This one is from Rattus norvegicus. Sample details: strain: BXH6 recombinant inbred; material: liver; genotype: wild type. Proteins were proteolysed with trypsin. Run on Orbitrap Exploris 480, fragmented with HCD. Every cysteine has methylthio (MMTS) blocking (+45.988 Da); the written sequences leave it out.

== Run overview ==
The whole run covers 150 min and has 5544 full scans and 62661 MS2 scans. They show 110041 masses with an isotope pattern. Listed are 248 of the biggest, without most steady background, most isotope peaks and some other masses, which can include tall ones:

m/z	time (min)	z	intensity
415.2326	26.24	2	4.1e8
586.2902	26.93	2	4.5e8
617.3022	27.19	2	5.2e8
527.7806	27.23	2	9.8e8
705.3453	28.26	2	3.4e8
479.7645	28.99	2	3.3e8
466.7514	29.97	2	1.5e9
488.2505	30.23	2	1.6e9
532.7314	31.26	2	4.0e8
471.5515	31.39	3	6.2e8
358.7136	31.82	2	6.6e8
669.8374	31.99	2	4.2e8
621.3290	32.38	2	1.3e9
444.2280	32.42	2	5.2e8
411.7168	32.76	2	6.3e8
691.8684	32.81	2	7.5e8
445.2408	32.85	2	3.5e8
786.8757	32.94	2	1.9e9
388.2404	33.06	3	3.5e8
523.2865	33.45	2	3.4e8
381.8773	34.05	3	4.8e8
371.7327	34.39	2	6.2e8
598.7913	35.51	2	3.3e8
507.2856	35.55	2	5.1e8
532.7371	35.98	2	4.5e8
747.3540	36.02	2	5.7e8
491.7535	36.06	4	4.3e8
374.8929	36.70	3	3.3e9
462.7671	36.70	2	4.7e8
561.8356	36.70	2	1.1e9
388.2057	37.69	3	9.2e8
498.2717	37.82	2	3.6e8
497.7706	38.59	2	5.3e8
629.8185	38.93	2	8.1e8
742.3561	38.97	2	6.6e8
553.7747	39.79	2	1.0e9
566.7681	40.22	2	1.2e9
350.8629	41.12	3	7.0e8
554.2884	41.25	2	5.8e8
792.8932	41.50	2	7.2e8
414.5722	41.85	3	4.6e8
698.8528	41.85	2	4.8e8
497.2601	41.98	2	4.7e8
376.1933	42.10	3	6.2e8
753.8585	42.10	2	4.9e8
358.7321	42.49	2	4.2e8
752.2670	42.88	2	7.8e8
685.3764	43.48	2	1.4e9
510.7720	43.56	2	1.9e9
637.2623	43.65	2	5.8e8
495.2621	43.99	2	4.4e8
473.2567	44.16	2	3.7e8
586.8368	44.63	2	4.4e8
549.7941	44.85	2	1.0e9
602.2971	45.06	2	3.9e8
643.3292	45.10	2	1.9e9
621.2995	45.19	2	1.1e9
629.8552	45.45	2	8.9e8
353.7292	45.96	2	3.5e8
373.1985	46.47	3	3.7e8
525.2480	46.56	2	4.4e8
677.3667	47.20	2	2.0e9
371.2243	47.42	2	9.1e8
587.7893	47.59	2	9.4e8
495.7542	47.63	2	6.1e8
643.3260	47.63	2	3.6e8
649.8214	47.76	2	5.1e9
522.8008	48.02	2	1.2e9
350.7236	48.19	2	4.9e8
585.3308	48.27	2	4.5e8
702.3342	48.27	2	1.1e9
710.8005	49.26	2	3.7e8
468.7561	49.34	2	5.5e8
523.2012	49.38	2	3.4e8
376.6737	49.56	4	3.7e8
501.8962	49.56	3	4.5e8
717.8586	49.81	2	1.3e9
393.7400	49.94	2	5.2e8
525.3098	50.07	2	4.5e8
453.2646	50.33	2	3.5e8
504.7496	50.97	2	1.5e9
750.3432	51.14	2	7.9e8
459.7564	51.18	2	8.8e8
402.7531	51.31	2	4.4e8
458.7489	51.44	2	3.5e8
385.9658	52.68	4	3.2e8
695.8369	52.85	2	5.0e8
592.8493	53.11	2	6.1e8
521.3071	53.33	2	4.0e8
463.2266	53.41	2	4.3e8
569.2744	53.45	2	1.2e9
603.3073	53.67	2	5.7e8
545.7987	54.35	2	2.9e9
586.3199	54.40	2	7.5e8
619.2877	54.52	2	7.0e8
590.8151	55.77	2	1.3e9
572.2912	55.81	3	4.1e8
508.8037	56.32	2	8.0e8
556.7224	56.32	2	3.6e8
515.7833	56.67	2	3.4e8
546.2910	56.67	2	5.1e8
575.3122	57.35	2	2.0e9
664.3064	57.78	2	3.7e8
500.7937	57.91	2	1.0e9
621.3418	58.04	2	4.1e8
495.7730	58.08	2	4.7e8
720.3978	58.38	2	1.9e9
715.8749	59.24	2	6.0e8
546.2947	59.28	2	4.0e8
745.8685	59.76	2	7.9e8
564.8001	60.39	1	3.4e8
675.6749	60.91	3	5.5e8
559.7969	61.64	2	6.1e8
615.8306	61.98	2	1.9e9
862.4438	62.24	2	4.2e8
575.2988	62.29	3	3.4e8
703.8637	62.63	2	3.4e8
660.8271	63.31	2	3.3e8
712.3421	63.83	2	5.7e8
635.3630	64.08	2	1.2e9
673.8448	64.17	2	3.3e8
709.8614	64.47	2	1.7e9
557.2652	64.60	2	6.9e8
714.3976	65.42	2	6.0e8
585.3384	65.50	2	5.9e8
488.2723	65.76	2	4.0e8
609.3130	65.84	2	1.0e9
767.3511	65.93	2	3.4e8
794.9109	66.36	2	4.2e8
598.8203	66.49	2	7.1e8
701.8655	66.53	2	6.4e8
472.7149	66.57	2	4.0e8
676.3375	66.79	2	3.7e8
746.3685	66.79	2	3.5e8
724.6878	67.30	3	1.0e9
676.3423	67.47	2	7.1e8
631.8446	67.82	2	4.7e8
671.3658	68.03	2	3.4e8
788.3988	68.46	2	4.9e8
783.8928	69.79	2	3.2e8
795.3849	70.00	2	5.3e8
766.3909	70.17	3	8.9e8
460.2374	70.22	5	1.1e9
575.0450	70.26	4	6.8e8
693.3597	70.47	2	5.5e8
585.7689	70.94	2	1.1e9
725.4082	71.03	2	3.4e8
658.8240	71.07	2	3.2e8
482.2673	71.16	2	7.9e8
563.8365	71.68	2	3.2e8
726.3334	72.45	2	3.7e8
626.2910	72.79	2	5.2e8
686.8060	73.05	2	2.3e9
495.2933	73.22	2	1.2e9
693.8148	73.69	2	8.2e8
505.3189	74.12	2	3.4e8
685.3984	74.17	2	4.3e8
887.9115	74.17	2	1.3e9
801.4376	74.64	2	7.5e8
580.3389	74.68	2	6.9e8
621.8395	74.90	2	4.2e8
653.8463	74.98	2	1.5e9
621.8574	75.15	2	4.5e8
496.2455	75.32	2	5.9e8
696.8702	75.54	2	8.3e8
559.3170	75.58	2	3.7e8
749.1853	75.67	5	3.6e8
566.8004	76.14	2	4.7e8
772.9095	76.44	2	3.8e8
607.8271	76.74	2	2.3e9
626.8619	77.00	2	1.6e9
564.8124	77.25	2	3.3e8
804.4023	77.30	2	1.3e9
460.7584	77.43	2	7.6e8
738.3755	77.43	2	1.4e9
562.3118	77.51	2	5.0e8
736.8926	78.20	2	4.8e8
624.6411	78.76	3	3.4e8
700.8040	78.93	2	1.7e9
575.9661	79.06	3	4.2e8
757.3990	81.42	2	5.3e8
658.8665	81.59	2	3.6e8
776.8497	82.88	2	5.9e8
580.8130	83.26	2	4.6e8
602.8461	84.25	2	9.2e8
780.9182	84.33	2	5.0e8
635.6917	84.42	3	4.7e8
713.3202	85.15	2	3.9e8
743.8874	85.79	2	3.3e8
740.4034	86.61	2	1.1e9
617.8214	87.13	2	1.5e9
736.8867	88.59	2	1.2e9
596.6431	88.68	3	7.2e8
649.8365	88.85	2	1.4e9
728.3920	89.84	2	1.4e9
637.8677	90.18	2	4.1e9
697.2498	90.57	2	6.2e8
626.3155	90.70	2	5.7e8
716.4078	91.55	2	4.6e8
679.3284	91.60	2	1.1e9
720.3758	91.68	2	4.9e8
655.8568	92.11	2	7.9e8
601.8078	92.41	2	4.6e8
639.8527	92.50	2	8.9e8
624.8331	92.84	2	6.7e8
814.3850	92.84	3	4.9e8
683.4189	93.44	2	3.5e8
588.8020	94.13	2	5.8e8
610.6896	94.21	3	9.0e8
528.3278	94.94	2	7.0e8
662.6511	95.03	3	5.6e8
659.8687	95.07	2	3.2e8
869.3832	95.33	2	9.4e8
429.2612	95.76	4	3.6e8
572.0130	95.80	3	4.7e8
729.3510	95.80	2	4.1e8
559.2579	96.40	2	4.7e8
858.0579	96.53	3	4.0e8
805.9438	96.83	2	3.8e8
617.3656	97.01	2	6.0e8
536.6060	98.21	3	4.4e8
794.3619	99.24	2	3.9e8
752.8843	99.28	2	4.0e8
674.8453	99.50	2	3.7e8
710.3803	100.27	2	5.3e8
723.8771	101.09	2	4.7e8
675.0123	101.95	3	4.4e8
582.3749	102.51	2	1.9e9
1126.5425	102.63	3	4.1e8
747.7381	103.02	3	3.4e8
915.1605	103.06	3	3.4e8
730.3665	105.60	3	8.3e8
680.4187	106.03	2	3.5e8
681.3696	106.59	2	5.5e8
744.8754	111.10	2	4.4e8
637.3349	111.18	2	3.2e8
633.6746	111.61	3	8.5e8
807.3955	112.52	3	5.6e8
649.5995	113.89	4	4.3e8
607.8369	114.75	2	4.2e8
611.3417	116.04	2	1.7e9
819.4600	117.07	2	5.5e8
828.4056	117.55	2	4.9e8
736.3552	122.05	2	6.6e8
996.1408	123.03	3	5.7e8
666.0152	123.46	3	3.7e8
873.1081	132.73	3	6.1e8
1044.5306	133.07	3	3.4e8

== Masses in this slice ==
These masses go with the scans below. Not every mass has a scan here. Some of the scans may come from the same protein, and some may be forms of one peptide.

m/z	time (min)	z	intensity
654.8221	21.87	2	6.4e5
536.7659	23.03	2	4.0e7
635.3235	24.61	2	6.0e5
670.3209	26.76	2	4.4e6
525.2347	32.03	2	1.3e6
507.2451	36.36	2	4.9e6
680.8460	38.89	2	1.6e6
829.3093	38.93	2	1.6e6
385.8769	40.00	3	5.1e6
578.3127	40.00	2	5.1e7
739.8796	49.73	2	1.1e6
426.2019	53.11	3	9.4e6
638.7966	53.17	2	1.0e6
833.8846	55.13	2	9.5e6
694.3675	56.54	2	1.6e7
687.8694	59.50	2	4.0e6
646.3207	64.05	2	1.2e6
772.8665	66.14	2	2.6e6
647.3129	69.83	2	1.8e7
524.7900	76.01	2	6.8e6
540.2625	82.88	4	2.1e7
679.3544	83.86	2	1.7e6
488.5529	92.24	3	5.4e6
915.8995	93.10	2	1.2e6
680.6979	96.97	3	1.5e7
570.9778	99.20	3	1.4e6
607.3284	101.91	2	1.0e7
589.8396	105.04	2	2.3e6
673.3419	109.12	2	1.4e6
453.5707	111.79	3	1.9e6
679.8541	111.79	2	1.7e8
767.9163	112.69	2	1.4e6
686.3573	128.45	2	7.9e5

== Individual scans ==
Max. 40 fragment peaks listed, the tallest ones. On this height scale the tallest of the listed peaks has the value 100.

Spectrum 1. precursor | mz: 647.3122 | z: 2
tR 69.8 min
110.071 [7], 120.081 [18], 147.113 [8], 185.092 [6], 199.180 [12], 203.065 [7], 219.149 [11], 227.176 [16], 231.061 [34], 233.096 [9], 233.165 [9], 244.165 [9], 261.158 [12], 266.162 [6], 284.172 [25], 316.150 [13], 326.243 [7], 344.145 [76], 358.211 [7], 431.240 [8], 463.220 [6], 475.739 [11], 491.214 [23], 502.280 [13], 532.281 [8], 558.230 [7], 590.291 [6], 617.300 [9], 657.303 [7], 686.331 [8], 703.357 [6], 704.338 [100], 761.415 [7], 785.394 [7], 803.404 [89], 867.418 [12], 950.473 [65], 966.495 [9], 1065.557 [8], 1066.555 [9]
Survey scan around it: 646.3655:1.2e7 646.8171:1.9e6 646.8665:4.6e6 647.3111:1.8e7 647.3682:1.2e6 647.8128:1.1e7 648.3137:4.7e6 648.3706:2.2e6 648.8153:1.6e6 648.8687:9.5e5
Peak labels: 110.071 [Imm-H] | 120.081 [Imm-F] | 147.113 [y1] | 203.065 [a2] | 231.061 [b2] | 233.165 [LF-CO internal] | 261.158 [LF internal] | 266.162 [y2-H2O] | 284.172 [y2] | 316.150 [a3] | 344.145 [b3] | 431.240 [y3] | 463.220 [a4] | 475.739 [y8++] | 491.214 [b4] | 502.280 [y4] | 532.281 [y9++] | 617.300 [y5] | 686.331 [y6-H2O] | 704.338 [y6] | 785.394 [y7-H2O] | 803.404 [y7] | 950.473 [y8]
Interpretation: DDLFVSDAFHK - very strong

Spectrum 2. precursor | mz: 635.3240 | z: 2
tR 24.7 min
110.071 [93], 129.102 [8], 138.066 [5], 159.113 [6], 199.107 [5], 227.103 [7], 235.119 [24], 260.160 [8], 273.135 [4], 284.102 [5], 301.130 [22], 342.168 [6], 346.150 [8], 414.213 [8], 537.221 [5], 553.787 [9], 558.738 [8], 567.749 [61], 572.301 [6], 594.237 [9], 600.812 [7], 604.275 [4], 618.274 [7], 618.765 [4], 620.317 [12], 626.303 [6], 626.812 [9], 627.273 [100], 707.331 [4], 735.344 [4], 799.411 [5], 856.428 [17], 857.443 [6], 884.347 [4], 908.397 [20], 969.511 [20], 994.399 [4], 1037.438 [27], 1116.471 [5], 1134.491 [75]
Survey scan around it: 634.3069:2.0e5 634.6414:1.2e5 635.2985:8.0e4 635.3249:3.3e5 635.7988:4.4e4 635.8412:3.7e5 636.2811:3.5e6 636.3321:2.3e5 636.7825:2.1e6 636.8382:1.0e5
Peak labels: 110.071 [Imm-H] | 273.135 [a2] | 301.130 [b2] | 414.213 [b3] | 553.787 [y10++] | 626.812 [prec-NH3++] | 799.411 [y7] | 856.428 [y8] | 969.511 [y9]
Interpretation: YHLGHASSELR - strong

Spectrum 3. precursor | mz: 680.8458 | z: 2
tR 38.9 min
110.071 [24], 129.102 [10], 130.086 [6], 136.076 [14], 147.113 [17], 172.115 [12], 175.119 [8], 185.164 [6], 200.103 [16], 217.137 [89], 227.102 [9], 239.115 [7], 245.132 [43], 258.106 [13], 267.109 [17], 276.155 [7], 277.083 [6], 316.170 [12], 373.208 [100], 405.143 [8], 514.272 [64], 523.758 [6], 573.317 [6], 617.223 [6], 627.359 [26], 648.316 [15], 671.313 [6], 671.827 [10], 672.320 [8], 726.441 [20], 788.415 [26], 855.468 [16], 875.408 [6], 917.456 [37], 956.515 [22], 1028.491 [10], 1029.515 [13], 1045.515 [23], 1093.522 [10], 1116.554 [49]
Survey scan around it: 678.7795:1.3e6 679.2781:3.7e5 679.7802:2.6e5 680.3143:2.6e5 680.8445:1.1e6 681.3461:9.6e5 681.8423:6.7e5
Peak labels: 129.102 [y1-H2O] | 130.086 [y1-NH3] | 147.113 [y1] | 200.103 [AQ internal] | 217.137 [a2] | 227.102 [PE internal] | 245.132 [b2] | 258.106 [QE internal] | 276.155 [y2] | 316.170 [b3] | 373.208 [y3] | 788.415 [y7] | 917.456 [y8] | 1028.491 [y9-NH3] | 1045.515 [y9] | 1116.554 [y10]
Interpretation: MLAQESQSIPEK - very strong

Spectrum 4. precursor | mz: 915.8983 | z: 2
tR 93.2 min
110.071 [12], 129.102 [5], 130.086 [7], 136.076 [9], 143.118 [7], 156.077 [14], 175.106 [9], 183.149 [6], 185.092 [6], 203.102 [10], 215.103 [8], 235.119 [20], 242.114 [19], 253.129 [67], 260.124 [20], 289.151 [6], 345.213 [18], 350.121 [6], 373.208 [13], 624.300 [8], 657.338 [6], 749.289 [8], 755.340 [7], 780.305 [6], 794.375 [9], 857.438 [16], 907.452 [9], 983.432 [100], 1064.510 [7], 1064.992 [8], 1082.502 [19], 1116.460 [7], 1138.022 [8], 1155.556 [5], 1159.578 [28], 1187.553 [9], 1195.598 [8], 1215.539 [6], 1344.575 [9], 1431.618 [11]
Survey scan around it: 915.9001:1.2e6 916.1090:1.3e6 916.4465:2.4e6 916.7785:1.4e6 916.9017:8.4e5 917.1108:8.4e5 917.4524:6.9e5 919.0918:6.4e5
Peak labels: 129.102 [y1-H2O] | 130.086 [y1-NH3] | 136.076 [Imm-Y] | 215.103 [b2] | 350.121 [SCL internal] | 624.300 [y5] | 749.289 [b7] | 755.340 [y6] | 780.305 [PMMYQE internal] | 983.432 [y8] | 1082.502 [y9] | 1344.575 [y11] | 1431.618 [y12]
Interpretation: VDGQSCLVPMMYQEGK - very strong

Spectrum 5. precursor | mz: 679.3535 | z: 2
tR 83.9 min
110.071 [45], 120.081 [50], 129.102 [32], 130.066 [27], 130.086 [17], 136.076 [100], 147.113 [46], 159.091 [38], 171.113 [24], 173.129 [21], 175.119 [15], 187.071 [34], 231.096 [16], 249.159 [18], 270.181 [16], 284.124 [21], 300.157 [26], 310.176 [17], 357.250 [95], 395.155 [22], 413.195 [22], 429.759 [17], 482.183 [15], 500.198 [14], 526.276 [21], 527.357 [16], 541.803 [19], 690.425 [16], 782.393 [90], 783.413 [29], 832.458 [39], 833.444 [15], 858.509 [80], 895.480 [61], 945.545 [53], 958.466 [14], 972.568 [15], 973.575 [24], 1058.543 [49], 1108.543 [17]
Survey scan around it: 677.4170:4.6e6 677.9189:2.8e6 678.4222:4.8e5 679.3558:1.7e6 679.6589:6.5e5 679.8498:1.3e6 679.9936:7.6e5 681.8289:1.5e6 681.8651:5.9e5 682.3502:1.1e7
Peak labels: 129.102 [y1-H2O] | 130.086 [y1-NH3] | 136.076 [Imm-Y] | 147.113 [y1] | 284.124 [b3] | 357.250 [y3] | 395.155 [b4-H2O] | 429.759 [y8++] | 500.198 [b5] | 527.357 [y5] | 690.425 [y6] | 858.509 [y8] | 945.545 [y9]
Interpretation: (pyro)-QATESPAYGIPLK - very strong

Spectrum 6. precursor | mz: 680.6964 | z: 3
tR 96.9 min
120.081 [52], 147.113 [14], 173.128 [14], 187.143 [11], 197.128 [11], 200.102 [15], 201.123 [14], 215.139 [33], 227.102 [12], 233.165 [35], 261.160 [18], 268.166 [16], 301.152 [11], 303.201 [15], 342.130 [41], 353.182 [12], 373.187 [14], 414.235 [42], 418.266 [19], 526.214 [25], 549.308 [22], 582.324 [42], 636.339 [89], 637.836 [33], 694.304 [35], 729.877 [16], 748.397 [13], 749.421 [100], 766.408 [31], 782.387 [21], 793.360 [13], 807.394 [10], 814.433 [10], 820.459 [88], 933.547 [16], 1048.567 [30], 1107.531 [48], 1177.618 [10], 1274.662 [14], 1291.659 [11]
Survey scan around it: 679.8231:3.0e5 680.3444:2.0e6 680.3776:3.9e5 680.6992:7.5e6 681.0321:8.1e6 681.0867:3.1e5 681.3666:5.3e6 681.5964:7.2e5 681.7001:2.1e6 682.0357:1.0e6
Peak labels: 147.113 [y1] | 187.143 [a2] | 197.128 [b2-H2O] | 200.102 [AQ internal] | 201.123 [y4-NH3++] | 215.139 [b2] | 227.102 [PE internal] | 268.166 [b3-H2O] | 301.152 [TAQ internal] | 342.130 [PED internal] | 353.182 [PAPS internal] | 414.235 [b4] | 418.266 [y4] | 526.214 [PSPED internal] | 549.308 [y5] | 582.324 [b6] | 636.339 [y6] | 637.836 [y12++] | 729.877 [y14++] | 748.397 [b8-H2O] | 749.421 [y7] | 766.408 [b8] | 820.459 [y8] | 933.547 [y9] | 1048.567 [y10] | 1107.531 [b11] | 1177.618 [y11] | 1274.662 [y12] | 1291.659 [b13]
Interpretation: LTAQPAPSPEDLALSMGTIK - very strong

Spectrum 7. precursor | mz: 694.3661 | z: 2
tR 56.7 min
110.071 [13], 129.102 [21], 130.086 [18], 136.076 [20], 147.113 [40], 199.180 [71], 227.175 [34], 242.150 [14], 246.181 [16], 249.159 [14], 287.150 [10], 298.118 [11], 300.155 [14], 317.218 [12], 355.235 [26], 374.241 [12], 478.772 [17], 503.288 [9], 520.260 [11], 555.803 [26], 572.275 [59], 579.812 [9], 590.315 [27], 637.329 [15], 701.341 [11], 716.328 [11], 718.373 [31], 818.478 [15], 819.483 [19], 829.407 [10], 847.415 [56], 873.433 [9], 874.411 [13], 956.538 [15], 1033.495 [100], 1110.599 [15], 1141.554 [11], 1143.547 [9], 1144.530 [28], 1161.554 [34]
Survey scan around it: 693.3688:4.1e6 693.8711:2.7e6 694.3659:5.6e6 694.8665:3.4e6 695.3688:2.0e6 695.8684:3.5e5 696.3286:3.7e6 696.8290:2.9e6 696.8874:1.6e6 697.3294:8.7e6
Peak labels: 129.102 [y1-H2O] | 130.086 [y1-NH3] | 147.113 [y1] | 199.180 [a2] | 227.175 [b2] | 242.150 [LQ internal] | 246.181 [y2] | 287.150 [y5-NH3++] | 355.235 [b3] | 374.241 [y3] | 572.275 [y9-H2O++] | 590.315 [y5] | 701.341 [y6-NH3] | 718.373 [y6] | 829.407 [y7-H2O] | 847.415 [y7] | 1033.495 [y8] | 1143.547 [y9-H2O] | 1144.530 [y9-NH3] | 1161.554 [y9]
Interpretation: LLQWEQSEQVK - very strong

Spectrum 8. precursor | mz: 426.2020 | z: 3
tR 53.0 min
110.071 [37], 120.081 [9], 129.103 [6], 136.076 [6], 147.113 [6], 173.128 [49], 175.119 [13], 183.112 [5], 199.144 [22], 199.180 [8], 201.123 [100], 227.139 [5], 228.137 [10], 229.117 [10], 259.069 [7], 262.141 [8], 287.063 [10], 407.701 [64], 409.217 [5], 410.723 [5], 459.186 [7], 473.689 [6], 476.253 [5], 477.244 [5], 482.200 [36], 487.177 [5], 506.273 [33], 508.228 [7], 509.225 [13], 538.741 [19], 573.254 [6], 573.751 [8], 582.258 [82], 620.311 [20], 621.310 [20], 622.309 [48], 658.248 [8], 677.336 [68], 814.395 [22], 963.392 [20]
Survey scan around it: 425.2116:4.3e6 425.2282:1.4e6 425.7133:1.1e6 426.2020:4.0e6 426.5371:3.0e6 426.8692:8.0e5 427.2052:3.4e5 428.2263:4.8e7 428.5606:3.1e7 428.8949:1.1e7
Peak labels: 110.071 [Imm-H] | 120.081 [Imm-F] | 173.128 [a2] | 175.119 [y1] | 183.112 [b2-H2O] | 201.123 [b2] | 259.069 [CH-CO internal] | 287.063 [CH internal] | 407.701 [y7++] | 409.217 [y3] | 473.689 [y8-NH3++] | 482.200 [y8++] | 487.177 [SLCH internal] | 506.273 [y4] | 538.741 [y9++] | 573.254 [y10-H2O++] | 573.751 [y10-H2O++ iso1] | 582.258 [y10++] | 620.311 [y5] | 677.336 [y6] | 814.395 [y7] | 963.392 [y8]
Interpretation: ISLCHGNPSFR - very strong

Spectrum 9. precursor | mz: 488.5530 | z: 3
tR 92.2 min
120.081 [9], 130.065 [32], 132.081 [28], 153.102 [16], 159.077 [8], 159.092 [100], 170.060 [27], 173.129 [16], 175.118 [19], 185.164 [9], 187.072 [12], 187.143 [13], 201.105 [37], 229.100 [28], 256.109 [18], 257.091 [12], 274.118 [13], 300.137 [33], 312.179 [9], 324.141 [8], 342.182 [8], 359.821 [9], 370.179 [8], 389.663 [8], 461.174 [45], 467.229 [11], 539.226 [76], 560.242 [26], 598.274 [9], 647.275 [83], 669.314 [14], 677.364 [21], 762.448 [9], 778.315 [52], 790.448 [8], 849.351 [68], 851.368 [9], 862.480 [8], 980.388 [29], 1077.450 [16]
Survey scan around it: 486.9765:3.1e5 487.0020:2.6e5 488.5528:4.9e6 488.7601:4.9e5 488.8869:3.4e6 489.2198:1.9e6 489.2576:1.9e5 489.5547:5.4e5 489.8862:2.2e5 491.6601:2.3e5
Peak labels: 159.092 [Imm-W] | 175.118 [y1] | 201.105 [PM-CO internal] | 229.100 [PM internal] | 256.109 [b2-H2O] | 274.118 [b2] | 300.137 [PMA internal] | 312.179 [y2] | 324.141 [y5++] | 342.182 [LPM internal] | 359.821 [y9+++] | 389.663 [y6++] | 461.174 [y3] | 539.226 [y9++] | 560.242 [y4] | 647.275 [y5] | 778.315 [y6] | 849.351 [y7] | 980.388 [y8] | 1077.450 [y9]
Interpretation: WSLPMAMSVCHR - very strong

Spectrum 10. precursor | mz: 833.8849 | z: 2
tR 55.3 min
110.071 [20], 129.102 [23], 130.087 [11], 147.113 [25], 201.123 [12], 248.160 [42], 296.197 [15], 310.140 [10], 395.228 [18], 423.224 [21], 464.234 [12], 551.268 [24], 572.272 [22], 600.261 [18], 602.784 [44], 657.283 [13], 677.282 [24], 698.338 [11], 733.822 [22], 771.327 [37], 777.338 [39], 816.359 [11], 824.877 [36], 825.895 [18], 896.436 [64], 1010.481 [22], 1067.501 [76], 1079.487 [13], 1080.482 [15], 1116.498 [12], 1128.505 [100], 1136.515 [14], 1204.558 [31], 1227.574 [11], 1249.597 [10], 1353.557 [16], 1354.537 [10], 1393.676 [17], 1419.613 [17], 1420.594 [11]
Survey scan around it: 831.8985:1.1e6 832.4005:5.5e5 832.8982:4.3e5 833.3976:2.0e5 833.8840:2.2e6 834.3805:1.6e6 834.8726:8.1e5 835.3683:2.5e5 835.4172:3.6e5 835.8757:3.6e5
Peak labels: 110.071 [Imm-H] | 129.102 [y1-H2O] | 130.087 [y1-NH3] | 147.113 [y1] | 201.123 [b2] | 248.160 [y2] | 296.197 [b3-H2O] | 464.234 [y4] | 551.268 [y5] | 572.272 [a5] | 600.261 [b5] | 602.784 [y11++] | 657.283 [b6] | 677.282 [y12++] | 698.338 [y6] | 733.822 [y13++] | 771.327 [b7] | 777.338 [y14++] | 824.877 [prec-H2O++] | 896.436 [y8] | 1010.481 [y9] | 1067.501 [y10] | 1116.498 [b10] | 1204.558 [y11] | 1353.557 [y12] | 1419.613 [b13]
Interpretation: ISLCHGNPTFSSETK - very strong

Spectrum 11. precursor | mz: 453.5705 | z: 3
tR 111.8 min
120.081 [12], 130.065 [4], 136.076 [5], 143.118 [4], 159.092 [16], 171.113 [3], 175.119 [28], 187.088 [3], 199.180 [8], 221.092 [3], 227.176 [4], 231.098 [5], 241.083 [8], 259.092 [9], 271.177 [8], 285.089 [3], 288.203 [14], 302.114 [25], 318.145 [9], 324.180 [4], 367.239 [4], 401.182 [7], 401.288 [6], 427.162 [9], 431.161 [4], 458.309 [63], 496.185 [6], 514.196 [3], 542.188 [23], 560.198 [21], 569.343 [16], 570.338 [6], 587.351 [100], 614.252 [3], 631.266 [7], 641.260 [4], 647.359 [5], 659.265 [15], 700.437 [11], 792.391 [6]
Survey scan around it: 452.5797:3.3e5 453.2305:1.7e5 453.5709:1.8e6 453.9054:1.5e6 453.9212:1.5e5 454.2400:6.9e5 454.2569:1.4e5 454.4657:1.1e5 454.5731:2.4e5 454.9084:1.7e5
Peak labels: 143.118 [GL-CO internal] | 159.092 [Imm-W] | 171.113 [GL internal] | 175.119 [y1] | 199.180 [LI-CO internal] | 227.176 [LI internal] | 231.098 [a2] | 241.083 [b2-H2O] | 259.092 [b2] | 271.177 [y2-NH3] | 288.203 [y2] | 302.114 [WD internal] | 401.182 [WDV internal] | 401.288 [y3] | 427.162 [b3-H2O] | 458.309 [y4] | 542.188 [b4-H2O] | 560.198 [b4] | 569.343 [y5-H2O] | 587.351 [y5] | 641.260 [b5-H2O] | 659.265 [b5] | 700.437 [y6]
Interpretation: EEWDVIEGLIR - very strong

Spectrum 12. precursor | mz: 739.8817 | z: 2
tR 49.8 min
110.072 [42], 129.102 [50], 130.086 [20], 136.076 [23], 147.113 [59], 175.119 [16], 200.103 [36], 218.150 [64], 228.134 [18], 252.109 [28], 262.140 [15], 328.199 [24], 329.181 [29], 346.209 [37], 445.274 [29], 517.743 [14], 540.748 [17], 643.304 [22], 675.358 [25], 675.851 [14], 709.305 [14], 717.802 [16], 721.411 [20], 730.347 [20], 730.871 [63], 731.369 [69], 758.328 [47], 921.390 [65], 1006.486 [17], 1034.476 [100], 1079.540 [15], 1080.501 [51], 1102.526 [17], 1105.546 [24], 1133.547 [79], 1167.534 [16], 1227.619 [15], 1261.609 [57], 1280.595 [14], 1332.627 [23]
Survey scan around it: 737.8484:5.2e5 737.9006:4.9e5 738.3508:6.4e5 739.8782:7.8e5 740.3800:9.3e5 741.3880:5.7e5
Peak labels: 129.102 [y1-H2O] | 130.086 [y1-NH3] | 136.076 [Imm-Y] | 147.113 [y1] | 200.103 [QA internal] | 218.150 [y2] | 228.134 [VQ internal] | 328.199 [y3-H2O] | 329.181 [y3-NH3] | 346.209 [y3] | 445.274 [y4] | 517.743 [b8++] | 643.304 [b5] | 675.358 [y11++] | 721.411 [y6] | 730.871 [prec-H2O++] | 731.369 [prec-NH3++] | 758.328 [b6] | 921.390 [b7] | 1006.486 [a8] | 1034.476 [b8] | 1105.546 [a9] | 1133.547 [b9] | 1261.609 [b10] | 1332.627 [b11]
Interpretation: EREIDDYIVQAK - very strong

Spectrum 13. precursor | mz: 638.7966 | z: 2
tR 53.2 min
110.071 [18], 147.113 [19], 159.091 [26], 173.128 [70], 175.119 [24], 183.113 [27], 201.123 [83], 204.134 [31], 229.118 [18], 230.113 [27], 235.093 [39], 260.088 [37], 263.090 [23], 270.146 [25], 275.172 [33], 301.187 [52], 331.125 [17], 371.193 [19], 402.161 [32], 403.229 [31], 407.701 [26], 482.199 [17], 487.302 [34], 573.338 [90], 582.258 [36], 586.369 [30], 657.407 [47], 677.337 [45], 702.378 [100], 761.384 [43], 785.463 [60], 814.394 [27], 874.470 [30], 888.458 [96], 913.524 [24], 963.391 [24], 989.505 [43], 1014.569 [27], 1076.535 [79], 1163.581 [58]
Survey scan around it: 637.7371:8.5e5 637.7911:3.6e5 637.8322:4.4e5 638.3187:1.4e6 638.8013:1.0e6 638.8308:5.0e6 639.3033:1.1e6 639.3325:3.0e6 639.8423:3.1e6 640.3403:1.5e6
The same neutral mass as scan 8, at another charge and at about the same time. Recurring here: that scan's b2, y1, y6, y7, y7++, y8, y8++ and y10++.
Peak labels: 110.071 [Imm-H] | 173.128 [a2] | 175.119 [y1] | 183.113 [b2-H2O] | 201.123 [b2] | 407.701 [y7++] | 482.199 [y8++] | 582.258 [y10++] | 677.337 [y6] | 814.394 [y7] | 963.391 [y8]
Interpretation: ISLCHGNPSFR - strong

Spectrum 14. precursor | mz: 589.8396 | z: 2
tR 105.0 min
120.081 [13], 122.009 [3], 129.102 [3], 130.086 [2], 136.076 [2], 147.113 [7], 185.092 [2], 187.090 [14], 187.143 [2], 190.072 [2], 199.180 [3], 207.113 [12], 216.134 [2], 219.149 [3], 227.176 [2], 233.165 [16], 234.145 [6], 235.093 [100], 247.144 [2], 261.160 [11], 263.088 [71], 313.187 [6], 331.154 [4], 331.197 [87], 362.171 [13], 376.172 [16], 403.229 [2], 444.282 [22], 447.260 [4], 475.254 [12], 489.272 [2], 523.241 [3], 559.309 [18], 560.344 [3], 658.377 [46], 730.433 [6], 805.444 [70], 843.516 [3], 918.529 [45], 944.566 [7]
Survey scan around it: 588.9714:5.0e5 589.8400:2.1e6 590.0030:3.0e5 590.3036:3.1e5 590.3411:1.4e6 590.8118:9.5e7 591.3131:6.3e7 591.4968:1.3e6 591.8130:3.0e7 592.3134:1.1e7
Peak labels: 120.081 [Imm-F] | 129.102 [y1-H2O] | 130.086 [y1-NH3] | 147.113 [y1] | 207.113 [a2] | 730.433 [y6] | 843.516 [y7] | 944.566 [y8]
Interpretation: SFTIDLLEIK - strong
Probably co-isolated: CLLFVDIPSK, 2+, precursor 590.81. Ions: 234.145 [y2] | 263.088 [b2] | 331.197 [y3] | 376.172 [b3] | 444.282 [y4] | 523.241 [b4] | 559.309 [y5] | 658.377 [y6] | 805.444 [y7] | 918.529 [y8]

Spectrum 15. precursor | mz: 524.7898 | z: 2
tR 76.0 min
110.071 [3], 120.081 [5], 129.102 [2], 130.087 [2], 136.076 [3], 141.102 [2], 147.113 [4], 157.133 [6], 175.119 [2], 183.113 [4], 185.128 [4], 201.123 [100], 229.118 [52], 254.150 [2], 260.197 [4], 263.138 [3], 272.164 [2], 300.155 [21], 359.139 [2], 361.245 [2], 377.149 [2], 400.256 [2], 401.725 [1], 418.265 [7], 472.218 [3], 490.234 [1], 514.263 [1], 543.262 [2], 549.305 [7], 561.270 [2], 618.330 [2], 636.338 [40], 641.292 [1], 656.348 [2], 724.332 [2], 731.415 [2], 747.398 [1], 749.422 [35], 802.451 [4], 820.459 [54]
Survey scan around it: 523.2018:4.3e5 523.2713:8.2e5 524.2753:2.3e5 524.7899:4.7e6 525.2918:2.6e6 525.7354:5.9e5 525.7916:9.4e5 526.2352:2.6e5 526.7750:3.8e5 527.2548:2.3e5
Compared with scan 6, this peptide measures about 991.50 Da lighter. Shared peaks include that scan's y1, y4, y5, y6, y7 and y8. Shifted by that mass: that scan's b13 to 300.155 (b3 here).
Peak labels: 129.102 [y1-H2O] | 130.087 [y1-NH3] | 147.113 [y1] | 157.133 [LA-CO internal] | 185.128 [LA internal] | 201.123 [a2] | 229.118 [b2] | 260.197 [y2] | 300.155 [b3] | 361.245 [y3] | 377.149 [SMGT internal] | 400.256 [y4-H2O] | 401.725 [y8-H2O++] | 418.265 [y4] | 549.305 [y5] | 618.330 [y6-H2O] | 636.338 [y6] | 731.415 [y7-H2O] | 749.422 [y7] | 802.451 [y8-H2O] | 820.459 [y8]
Interpretation: DLALSMGTIK - very strong

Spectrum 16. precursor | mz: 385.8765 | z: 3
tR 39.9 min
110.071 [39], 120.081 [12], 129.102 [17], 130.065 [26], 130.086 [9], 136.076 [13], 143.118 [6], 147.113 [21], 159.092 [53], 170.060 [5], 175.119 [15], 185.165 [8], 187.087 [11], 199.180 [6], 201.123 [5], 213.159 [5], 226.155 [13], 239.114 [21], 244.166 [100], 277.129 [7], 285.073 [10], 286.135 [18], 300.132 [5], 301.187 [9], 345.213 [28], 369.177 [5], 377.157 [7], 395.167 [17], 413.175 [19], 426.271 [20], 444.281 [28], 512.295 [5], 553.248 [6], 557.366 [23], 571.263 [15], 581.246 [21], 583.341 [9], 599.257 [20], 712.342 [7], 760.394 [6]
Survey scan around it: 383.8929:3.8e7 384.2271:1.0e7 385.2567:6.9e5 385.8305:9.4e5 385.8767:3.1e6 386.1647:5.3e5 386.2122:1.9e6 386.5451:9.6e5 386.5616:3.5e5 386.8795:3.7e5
Peak labels: 110.071 [Imm-H] | 129.102 [y1-H2O] | 130.086 [y1-NH3] | 147.113 [y1] | 159.092 [Imm-W] | 185.165 [LV-CO internal] | 201.123 [VT internal] | 213.159 [LV internal] | 226.155 [y2-H2O] | 239.114 [b2] | 244.166 [y2] | 300.132 [b5++] | 345.213 [y3] | 395.167 [b4-H2O] | 413.175 [b4] | 426.271 [y4-H2O] | 444.281 [y4] | 557.366 [y5] | 571.263 [a5] | 581.246 [b5-H2O] | 599.257 [b5] | 712.342 [b6]
Interpretation: HTSSWLVTPK - very strong

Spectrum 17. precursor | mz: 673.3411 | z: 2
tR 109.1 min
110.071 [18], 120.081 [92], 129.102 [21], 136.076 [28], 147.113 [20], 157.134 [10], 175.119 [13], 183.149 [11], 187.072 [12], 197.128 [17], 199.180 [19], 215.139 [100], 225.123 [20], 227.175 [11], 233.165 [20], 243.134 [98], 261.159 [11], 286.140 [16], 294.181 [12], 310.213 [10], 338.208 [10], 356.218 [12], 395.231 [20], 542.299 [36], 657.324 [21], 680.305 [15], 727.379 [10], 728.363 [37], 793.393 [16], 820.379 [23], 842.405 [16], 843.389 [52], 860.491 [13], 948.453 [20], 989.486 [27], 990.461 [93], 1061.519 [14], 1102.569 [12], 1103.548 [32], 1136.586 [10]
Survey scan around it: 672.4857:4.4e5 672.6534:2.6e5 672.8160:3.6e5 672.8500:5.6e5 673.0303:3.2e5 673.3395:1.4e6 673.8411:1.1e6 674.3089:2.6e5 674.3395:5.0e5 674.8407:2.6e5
Peak labels: 129.102 [y1-H2O] | 147.113 [y1] | 261.159 [y2] | 286.140 [b3] | 657.324 [b6] | 728.363 [b7]
Interpretation: VEGDQKAKNDNK - weak

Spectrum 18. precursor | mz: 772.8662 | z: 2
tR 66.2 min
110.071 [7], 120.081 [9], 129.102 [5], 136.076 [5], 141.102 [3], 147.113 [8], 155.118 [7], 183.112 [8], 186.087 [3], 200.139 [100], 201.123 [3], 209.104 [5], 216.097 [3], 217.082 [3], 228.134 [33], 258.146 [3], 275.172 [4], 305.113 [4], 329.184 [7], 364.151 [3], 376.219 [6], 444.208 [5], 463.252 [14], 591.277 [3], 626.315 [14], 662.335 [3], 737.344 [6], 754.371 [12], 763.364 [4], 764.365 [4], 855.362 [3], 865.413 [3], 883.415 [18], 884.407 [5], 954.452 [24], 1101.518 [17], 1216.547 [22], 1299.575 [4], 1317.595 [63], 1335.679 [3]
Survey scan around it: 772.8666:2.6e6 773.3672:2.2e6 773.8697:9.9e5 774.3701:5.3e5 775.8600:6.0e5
Peak labels: 120.081 [Imm-F] | 129.102 [y1-H2O] | 136.076 [Imm-Y] | 147.113 [y1] | 200.139 [a2] | 217.082 [TD internal] | 228.134 [b2] | 258.146 [y2-NH3] | 275.172 [y2] | 329.184 [b3] | 364.151 [TDF internal] | 376.219 [y3] | 444.208 [b4] | 463.252 [y4] | 591.277 [b5] | 626.315 [y5] | 737.344 [y6-NH3] | 754.371 [y6] | 883.415 [y7] | 954.452 [y8] | 1101.518 [y9] | 1216.547 [y10] | 1299.575 [y11-H2O] | 1317.595 [y11]
Interpretation: NITDFAEQYSTQK - very strong

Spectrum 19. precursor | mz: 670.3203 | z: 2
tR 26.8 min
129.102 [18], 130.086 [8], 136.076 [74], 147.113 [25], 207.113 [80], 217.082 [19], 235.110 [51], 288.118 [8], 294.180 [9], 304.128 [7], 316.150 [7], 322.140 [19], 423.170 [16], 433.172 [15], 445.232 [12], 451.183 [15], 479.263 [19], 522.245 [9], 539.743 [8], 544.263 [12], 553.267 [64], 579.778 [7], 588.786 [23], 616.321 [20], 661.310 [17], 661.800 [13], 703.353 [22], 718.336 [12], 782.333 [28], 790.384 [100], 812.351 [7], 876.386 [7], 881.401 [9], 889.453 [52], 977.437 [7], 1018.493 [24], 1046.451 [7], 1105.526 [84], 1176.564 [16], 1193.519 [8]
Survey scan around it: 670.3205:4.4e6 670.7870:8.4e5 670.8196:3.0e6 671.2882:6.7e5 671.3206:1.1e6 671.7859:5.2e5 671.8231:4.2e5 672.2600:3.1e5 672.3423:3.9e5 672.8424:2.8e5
Peak labels: 129.102 [y1-H2O] | 130.086 [y1-NH3] | 136.076 [Imm-Y] | 147.113 [y1] | 207.113 [a2] | 217.082 [SE internal] | 235.110 [b2] | 288.118 [ASE internal] | 294.180 [y2] | 304.128 [b3-H2O] | 316.150 [SEV internal] | 322.140 [b3] | 433.172 [b4-H2O] | 445.232 [y9++] | 451.183 [b4] | 479.263 [y5] | 544.263 [y11-H2O++] | 553.267 [y11++] | 579.778 [y12-H2O++] | 588.786 [y12++] | 616.321 [y6] | 661.310 [prec-H2O++] | 661.800 [prec-NH3++] | 703.353 [y7] | 790.384 [y8] | 889.453 [y9] | 1018.493 [y10] | 1046.451 [b11] | 1105.526 [y11] | 1176.564 [y12] | 1193.519 [b12]
Interpretation: YASEVSSHGGAFK - very strong

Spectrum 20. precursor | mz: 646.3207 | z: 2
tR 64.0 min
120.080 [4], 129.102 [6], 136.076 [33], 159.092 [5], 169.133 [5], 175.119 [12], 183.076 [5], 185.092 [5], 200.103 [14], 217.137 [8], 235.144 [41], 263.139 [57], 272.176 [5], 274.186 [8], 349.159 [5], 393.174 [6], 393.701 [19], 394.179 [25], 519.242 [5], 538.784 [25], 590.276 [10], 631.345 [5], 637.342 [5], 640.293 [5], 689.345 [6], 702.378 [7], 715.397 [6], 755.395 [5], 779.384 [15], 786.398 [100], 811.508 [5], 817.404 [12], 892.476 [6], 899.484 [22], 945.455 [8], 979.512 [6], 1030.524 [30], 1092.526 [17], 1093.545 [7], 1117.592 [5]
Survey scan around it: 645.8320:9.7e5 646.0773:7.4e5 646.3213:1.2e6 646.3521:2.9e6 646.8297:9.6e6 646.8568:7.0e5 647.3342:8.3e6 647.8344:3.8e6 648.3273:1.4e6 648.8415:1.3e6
Peak labels: 120.080 [Imm-F] | 175.119 [y1] | 183.076 [b2-NH3] | 200.103 [b2] | 274.186 [y2] | 631.345 [y5] | 702.378 [y6] | 817.404 [y7] | 945.455 [y8] | 1092.526 [y9]
Interpretation: AQFQDALEDVR - very strong
Probably co-isolated: YVMLPVADQEK, 2+, precursor 646.83. Ions: 263.139 [b2] | 394.179 [b3] | 519.242 [y4] | 590.276 [y5] | 689.345 [y6] | 786.398 [y7] | 899.484 [y8] | 1030.524 [y9]

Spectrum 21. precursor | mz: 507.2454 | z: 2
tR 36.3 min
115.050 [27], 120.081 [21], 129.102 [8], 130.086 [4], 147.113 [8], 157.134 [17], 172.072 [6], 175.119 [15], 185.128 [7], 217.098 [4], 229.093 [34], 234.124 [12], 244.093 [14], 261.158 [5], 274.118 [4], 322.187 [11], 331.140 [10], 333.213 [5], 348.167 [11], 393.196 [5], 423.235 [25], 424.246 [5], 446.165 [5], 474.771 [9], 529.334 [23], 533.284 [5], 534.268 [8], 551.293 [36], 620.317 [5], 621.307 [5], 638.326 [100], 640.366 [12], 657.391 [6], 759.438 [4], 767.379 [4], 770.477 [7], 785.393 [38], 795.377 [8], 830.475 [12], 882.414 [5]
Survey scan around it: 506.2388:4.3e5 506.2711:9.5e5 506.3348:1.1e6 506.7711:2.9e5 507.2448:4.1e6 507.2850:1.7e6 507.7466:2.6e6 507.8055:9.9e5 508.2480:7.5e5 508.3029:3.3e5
Peak labels: 115.050 [b2] | 120.081 [Imm-F] | 172.072 [GN internal] | 175.119 [y1] | 229.093 [b3] | 322.187 [y2] | 423.235 [y3] | 446.165 [b5-NH3] | 533.284 [y4-H2O] | 534.268 [y4-NH3] | 551.293 [y4] | 620.317 [y5-H2O] | 638.326 [y5] | 767.379 [y6-H2O] | 785.393 [y6] | 882.414 [y7-NH3]
Interpretation: GGNFSQTFR - very strong

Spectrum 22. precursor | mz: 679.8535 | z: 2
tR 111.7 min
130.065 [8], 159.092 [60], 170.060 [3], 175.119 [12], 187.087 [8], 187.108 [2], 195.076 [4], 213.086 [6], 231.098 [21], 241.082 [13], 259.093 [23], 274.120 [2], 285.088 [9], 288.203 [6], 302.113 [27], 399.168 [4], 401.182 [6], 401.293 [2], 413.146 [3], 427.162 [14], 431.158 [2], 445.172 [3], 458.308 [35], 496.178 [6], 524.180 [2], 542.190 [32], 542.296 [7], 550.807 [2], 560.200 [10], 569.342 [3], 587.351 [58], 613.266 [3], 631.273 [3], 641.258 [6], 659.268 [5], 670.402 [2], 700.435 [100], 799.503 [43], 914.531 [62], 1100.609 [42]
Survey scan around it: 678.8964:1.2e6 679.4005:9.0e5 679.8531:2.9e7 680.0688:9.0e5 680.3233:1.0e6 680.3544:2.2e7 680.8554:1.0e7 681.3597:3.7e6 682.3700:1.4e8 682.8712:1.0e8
Same neutral mass as scan 11, in a different charge state and at about the same time. The peaks in common include that scan's b2, b4, b5, y1, y2, y4, y5 and y6.
Peak labels: 159.092 [Imm-W] | 175.119 [y1] | 231.098 [a2] | 241.082 [b2-H2O] | 259.093 [b2] | 274.120 [WD-CO internal] | 288.203 [y2] | 302.113 [WD internal] | 401.182 [WDV internal] | 413.146 [EWD-H2O internal] | 427.162 [b3-H2O] | 431.158 [EWD internal] | 445.172 [b3] | 458.308 [y4] | 542.190 [b4-H2O] | 542.296 [y9-NH3++] | 550.807 [y9++] | 560.200 [b4] | 569.342 [y5-H2O] | 587.351 [y5] | 631.273 [a5] | 641.258 [b5-H2O] | 659.268 [b5] | 700.435 [y6] | 799.503 [y7] | 914.531 [y8] | 1100.609 [y9]
Interpretation: EEWDVIEGLIR - very strong

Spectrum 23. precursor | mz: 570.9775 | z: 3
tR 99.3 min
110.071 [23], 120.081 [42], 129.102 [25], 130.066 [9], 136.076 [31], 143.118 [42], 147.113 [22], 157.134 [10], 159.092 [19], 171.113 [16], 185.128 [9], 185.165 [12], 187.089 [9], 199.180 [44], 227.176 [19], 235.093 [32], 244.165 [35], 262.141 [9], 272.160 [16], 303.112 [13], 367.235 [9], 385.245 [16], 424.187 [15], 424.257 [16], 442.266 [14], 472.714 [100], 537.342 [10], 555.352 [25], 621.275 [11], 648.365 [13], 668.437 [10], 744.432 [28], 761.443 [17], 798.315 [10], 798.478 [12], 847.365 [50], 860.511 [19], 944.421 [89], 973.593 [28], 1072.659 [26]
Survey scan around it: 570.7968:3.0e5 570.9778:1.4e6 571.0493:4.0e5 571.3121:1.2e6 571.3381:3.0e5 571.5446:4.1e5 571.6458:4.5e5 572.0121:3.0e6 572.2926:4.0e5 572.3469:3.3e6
Peak labels: 129.102 [y1-H2O] | 143.118 [a2] | 147.113 [y1] | 157.134 [AL-CO internal] | 171.113 [b2] | 185.128 [AL internal] | 187.089 [y3-H2O++] | 199.180 [II-CO internal] | 227.176 [II internal] | 262.141 [y2] | 272.160 [ISA internal] | 385.245 [IISA internal] | 424.187 [y7++] | 424.257 [b5-H2O] | 442.266 [b5] | 472.714 [y8++] | 537.342 [b6-H2O] | 555.352 [b6] | 621.275 [y5] | 668.437 [b7] | 847.365 [y7] | 944.421 [y8]
Interpretation: GIISALLVPPETEEDK - very strong

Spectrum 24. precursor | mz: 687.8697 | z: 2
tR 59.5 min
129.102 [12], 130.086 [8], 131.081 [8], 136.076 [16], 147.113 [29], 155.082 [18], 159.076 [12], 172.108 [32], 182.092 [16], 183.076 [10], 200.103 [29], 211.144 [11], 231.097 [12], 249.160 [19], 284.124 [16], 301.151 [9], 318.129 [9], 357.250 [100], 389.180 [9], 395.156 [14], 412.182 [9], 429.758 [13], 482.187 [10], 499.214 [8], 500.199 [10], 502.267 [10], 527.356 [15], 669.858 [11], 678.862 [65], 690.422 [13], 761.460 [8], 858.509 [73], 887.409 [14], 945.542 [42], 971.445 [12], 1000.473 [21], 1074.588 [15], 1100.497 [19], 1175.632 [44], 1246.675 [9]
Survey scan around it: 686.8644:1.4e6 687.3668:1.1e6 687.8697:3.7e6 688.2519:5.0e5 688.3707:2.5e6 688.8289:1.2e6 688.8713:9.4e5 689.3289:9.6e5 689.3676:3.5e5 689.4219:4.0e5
Compared with scan 5, this peptide measures about 17.03 Da heavier. The peaks in common include scan 5's y1, y3, y5, y6, y8, y8++ and y9. Moved by the same mass: scan 5's b3 to 301.151.
Peak labels: 129.102 [y1-H2O] | 130.086 [y1-NH3] | 136.076 [Imm-Y] | 147.113 [y1] | 172.108 [a2] | 182.092 [b2-H2O] | 183.076 [b2-NH3] | 200.103 [b2] | 211.144 [IP internal] | 231.097 [TE internal] | 284.124 [b3-NH3] | 301.151 [b3] | 318.129 [TES internal] | 357.250 [y3] | 389.180 [PAYG internal] | 412.182 [b4-H2O] | 429.758 [y8++] | 499.214 [b5-H2O] | 500.199 [b5-NH3] | 502.267 [PAYGI internal] | 527.356 [y5] | 678.862 [prec-H2O++] | 690.422 [y6] | 761.460 [y7] | 858.509 [y8] | 945.542 [y9] | 1000.473 [b10-H2O] | 1074.588 [y10] | 1175.632 [y11] | 1246.675 [y12]
Interpretation: QATESPAYGIPLK - very strong

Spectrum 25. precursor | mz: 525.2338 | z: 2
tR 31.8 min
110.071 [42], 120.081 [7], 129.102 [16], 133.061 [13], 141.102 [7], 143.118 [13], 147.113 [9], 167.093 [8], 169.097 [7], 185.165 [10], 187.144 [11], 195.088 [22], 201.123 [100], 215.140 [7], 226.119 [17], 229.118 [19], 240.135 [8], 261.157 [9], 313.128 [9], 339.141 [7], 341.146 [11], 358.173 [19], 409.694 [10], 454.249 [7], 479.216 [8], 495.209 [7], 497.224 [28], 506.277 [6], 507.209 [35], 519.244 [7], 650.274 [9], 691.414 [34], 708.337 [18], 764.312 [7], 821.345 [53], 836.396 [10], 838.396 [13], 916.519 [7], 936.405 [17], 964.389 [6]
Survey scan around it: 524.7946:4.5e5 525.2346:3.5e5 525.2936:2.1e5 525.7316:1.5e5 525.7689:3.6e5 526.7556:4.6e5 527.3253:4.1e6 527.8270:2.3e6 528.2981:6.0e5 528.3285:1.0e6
Peak labels: 129.102 [y1-H2O] | 147.113 [y1] | 201.123 [a2] | 229.118 [b2] | 261.157 [y2] | 519.244 [y4] | 650.274 [y5] | 764.312 [y6] | 821.345 [y7]
Interpretation: DLGNMEENK - very strong

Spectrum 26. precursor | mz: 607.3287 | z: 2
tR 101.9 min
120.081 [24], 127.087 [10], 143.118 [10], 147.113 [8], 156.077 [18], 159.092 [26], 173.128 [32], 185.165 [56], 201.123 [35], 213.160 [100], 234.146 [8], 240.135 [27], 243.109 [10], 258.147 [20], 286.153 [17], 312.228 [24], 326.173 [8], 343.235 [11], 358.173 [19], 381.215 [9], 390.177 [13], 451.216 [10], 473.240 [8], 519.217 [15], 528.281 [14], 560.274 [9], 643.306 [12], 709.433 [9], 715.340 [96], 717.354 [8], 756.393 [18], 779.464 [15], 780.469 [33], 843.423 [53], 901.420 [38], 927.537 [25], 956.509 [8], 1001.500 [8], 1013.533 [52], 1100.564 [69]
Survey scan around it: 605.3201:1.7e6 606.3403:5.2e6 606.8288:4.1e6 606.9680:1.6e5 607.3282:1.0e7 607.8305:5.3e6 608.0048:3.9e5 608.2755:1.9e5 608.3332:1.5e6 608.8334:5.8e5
Peak labels: 120.081 [Imm-F] | 147.113 [y1] | 173.128 [a2] | 201.123 [b2] | 234.146 [y2] | 240.135 [b3-H2O] | 258.147 [b3] | 381.215 [y3] | 528.281 [y4] | 643.306 [y5] | 756.393 [y6] | 843.423 [y7] | 956.509 [y8] | 1013.533 [y9] | 1100.564 [y10]
Interpretation: ISGLSLDFFSK - very strong

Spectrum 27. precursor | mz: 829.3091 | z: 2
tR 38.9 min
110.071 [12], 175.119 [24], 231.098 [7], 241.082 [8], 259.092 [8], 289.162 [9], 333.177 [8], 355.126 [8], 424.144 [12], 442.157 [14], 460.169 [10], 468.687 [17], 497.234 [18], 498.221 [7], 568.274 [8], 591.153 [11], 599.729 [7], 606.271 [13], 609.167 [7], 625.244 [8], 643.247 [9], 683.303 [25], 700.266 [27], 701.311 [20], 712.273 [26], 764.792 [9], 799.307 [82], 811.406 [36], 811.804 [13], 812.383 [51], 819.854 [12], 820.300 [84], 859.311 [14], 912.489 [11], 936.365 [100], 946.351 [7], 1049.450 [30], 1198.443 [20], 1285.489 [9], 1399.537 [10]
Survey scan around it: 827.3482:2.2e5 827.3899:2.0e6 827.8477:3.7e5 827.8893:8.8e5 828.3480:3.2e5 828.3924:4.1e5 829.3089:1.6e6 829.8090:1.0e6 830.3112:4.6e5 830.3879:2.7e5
Peak labels: 110.071 [Imm-H] | 175.119 [y1] | 231.098 [a2] | 241.082 [b2-H2O] | 259.092 [b2] | 355.126 [b3-H2O] | 442.157 [b4-H2O] | 460.169 [b4] | 468.687 [y8++] | 591.153 [b5-H2O] | 599.729 [y10++] | 609.167 [b5] | 625.244 [y5] | 643.247 [y11++] | 700.266 [y12++] | 712.273 [y6] | 764.792 [y13++] | 799.307 [y7] | 820.300 [prec-H2O++] | 859.311 [b7] | 936.365 [y8] | 946.351 [b8] | 1049.450 [y9] | 1198.443 [y10] | 1285.489 [y11] | 1399.537 [y12]
Interpretation: EENSCIHSSCTAER - very strong

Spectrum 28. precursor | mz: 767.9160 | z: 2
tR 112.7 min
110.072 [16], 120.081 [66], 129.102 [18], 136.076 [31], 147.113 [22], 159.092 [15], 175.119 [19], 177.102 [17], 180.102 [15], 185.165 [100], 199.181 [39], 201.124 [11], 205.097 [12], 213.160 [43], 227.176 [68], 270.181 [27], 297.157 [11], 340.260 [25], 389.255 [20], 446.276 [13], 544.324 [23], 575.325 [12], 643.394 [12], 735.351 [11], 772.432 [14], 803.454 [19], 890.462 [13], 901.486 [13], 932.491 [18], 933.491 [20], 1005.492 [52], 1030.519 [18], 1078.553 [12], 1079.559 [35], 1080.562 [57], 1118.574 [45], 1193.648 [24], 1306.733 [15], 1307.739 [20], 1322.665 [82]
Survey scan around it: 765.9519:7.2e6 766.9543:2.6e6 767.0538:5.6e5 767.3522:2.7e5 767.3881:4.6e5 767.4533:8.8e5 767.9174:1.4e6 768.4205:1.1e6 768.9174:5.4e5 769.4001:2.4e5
Peak labels: 120.081 [Imm-F] | 129.102 [y1-H2O] | 147.113 [y1] | 159.092 [Imm-W] | 177.102 [GF-CO internal] | 185.165 [a2] | 201.124 [TV internal] | 205.097 [GF internal] | 213.160 [b2] | 270.181 [b3] | 446.276 [y3] | 575.325 [y4] | 890.462 [y7] | 1005.492 [y8] | 1118.574 [y9] | 1322.665 [y11]
Interpretation: LVGFIDDTVEWIK - very strong

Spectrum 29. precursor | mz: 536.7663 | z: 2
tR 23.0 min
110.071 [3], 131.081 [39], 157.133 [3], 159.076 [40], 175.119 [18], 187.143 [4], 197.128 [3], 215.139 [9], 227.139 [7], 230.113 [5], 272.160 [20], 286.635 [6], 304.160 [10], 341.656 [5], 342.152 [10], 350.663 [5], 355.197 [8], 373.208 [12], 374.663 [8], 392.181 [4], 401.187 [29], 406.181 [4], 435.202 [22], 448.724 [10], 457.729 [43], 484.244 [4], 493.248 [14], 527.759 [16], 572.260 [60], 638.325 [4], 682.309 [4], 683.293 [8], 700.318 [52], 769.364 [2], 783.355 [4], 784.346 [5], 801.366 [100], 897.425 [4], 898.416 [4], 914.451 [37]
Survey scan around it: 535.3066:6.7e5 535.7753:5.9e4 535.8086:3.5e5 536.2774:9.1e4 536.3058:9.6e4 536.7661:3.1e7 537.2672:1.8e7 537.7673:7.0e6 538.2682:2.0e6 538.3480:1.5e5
Peak labels: 110.071 [Imm-H] | 131.081 [a2] | 159.076 [b2] | 175.119 [y1] | 187.143 [LT-CO internal] | 197.128 [LT-H2O internal] | 215.139 [LT internal] | 230.113 [TQ internal] | 272.160 [b3] | 286.635 [y4++] | 304.160 [y2] | 341.656 [y5-H2O++] | 342.152 [y5-NH3++] | 350.663 [y5++] | 355.197 [b4-H2O] | 373.208 [b4] | 392.181 [y6-H2O++] | 401.187 [y6++] | 435.202 [y3] | 448.724 [y7-H2O++] | 457.729 [y7++] | 484.244 [b5-NH3] | 493.248 [y8++] | 527.759 [prec-H2O++] | 572.260 [y4] | 638.325 [b6] | 682.309 [y5-H2O] | 683.293 [y5-NH3] | 700.318 [y5] | 769.364 [b7] | 783.355 [y6-H2O] | 784.346 [y6-NH3] | 801.366 [y6] | 897.425 [y7-NH3] | 898.416 [b8] | 914.451 [y7]
Interpretation: SALTQHMER - very strong

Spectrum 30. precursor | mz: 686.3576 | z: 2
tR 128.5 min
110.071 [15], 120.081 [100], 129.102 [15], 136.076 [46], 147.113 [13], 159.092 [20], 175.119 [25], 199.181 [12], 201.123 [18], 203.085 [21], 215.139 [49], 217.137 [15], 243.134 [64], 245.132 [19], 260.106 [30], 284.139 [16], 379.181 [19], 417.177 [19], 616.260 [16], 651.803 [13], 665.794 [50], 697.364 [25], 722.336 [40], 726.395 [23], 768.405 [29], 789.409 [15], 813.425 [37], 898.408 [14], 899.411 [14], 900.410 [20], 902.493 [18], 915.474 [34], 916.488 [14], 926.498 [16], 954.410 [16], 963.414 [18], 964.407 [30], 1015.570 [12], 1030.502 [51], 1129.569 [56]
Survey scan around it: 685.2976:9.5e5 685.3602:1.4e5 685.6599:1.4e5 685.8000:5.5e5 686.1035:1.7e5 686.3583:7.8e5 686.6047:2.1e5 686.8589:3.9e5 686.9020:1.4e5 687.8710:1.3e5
Peak labels: 120.081 [Imm-F] | 175.119 [y1] | 215.139 [a2] | 243.134 [b2] | 697.364 [y5] | 768.405 [y6] | 915.474 [y7] | 1030.502 [y8] | 1129.569 [y9]
Interpretation: LEVDFAFEVFR - strong

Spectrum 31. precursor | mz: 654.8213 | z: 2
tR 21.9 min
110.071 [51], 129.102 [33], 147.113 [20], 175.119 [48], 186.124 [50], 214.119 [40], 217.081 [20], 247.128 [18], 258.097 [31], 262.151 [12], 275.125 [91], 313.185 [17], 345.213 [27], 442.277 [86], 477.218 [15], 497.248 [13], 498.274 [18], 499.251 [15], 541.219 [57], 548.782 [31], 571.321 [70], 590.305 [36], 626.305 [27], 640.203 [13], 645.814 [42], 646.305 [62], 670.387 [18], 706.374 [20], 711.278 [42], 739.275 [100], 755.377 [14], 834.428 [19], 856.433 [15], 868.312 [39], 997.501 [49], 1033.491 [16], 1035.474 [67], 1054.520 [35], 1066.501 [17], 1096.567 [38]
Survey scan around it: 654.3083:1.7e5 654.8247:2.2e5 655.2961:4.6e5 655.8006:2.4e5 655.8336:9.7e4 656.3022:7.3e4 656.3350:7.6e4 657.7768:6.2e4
Peak labels: 110.071 [Imm-H] | 129.102 [y1-H2O] | 147.113 [y1] | 217.081 [b2] | 345.213 [y3] | 497.248 [y8++] | 645.814 [prec-H2O++] | 646.305 [prec-NH3++] | 755.377 [y6] | 856.433 [y7]
Interpretation: SEVHTHWSPTK - very strong

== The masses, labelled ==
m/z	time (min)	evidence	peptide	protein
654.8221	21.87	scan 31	SEVHTHWSPTK	Apob
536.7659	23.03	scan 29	SALTQHMER	Agxt2
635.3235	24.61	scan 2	YHLGHASSELR	Apob
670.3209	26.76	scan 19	YASEVSSHGGAFK	Srp68
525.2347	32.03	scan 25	DLGNMEENK	Alcam
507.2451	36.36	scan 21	GGNFSQTFR	Agxt2
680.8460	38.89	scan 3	MLAQESQSIPEK	Apob
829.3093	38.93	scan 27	EENSCIHSSCTAER	a variant or close relative of A1i3
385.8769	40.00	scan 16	HTSSWLVTPK	A1i3 (or a close relative)
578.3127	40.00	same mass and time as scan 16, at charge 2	HTSSWLVTPK	A1i3 (or a close relative)
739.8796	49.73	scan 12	EREIDDYIVQAK	Reep3
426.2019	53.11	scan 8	ISLCHGNPSFR	a variant or close relative of A1i3
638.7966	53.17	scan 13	ISLCHGNPSFR	a variant or close relative of A1i3
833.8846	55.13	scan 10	ISLCHGNPTFSSETK	A1i3
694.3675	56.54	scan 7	LLQWEQSEQVK	Apob
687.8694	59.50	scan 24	QATESPAYGIPLK	Reep3
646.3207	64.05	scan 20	AQFQDALEDVR	Apob
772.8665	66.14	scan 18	NITDFAEQYSTQK	Apob
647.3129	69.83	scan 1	DDLFVSDAFHK	Antithrombin-III (A6ID68)
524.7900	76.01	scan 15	DLALSMGTIK	A1i3 (or a close relative)
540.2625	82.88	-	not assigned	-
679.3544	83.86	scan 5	(pyro)-QATESPAYGIPLK	Reep3
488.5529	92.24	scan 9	WSLPMAMSVCHR	Sdhc
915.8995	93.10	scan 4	VDGQSCLVPMMYQEGK	Antithrombin-III (A6ID68)
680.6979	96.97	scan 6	LTAQPAPSPEDLALSMGTIK	A1i3 (or a close relative)
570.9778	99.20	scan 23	GIISALLVPPETEEDK	Apob
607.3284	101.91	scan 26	ISGLSLDFFSK	Apob
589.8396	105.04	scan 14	SFTIDLLEIK	Apob
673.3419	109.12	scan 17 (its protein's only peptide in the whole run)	VEGDQKAKNDNK (only a guess)	Tdrd6, if the peptide is right (rests on one peptide)
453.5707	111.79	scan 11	EEWDVIEGLIR	Decr1
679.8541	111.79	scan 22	EEWDVIEGLIR	Decr1
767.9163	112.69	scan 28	LVGFIDDTVEWIK	Apob
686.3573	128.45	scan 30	LEVDFAFEVFR	Agxt2

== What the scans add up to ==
- Scans 1 and 4: 2 peptides of Antithrombin-III (rCG_45963, A6ID68). These scans cover residues 243-258 and 361-371 of its 433 residues.
- Scans 2, 3, 7, 14, 18, 20, 23, 26, 28 and 31: 10 peptides of Apolipoprotein B-100 (Apob, Q7TMA5). These scans cover residues 146-161, 568-578, 1123-1133, 1727-1737, 2360-2372, 2472-2482, 2522-2534, 2622-2631, 4021-4031 and 4067-4078 of its 4743 residues.
- Scans 5, 12 and 24: 2 peptides of Receptor accessory protein 3 (Reep3, A0A8I5ZZG2). These scans cover residues 256-267 and 338-350 of its 410 residues.
- Scans 6, 8, 10, 13, 15, 16 and 27: 6 peptides of Alpha-1-inhibitor 3 (A1i3, P14046) or of its close relatives.
- Scans 21, 29 and 30: 3 peptides of Alanine--glyoxylate aminotransferase 2, mitochondrial (Agxt2, Q64565). These scans cover residues 472-480 and 490-509 of its 512 residues.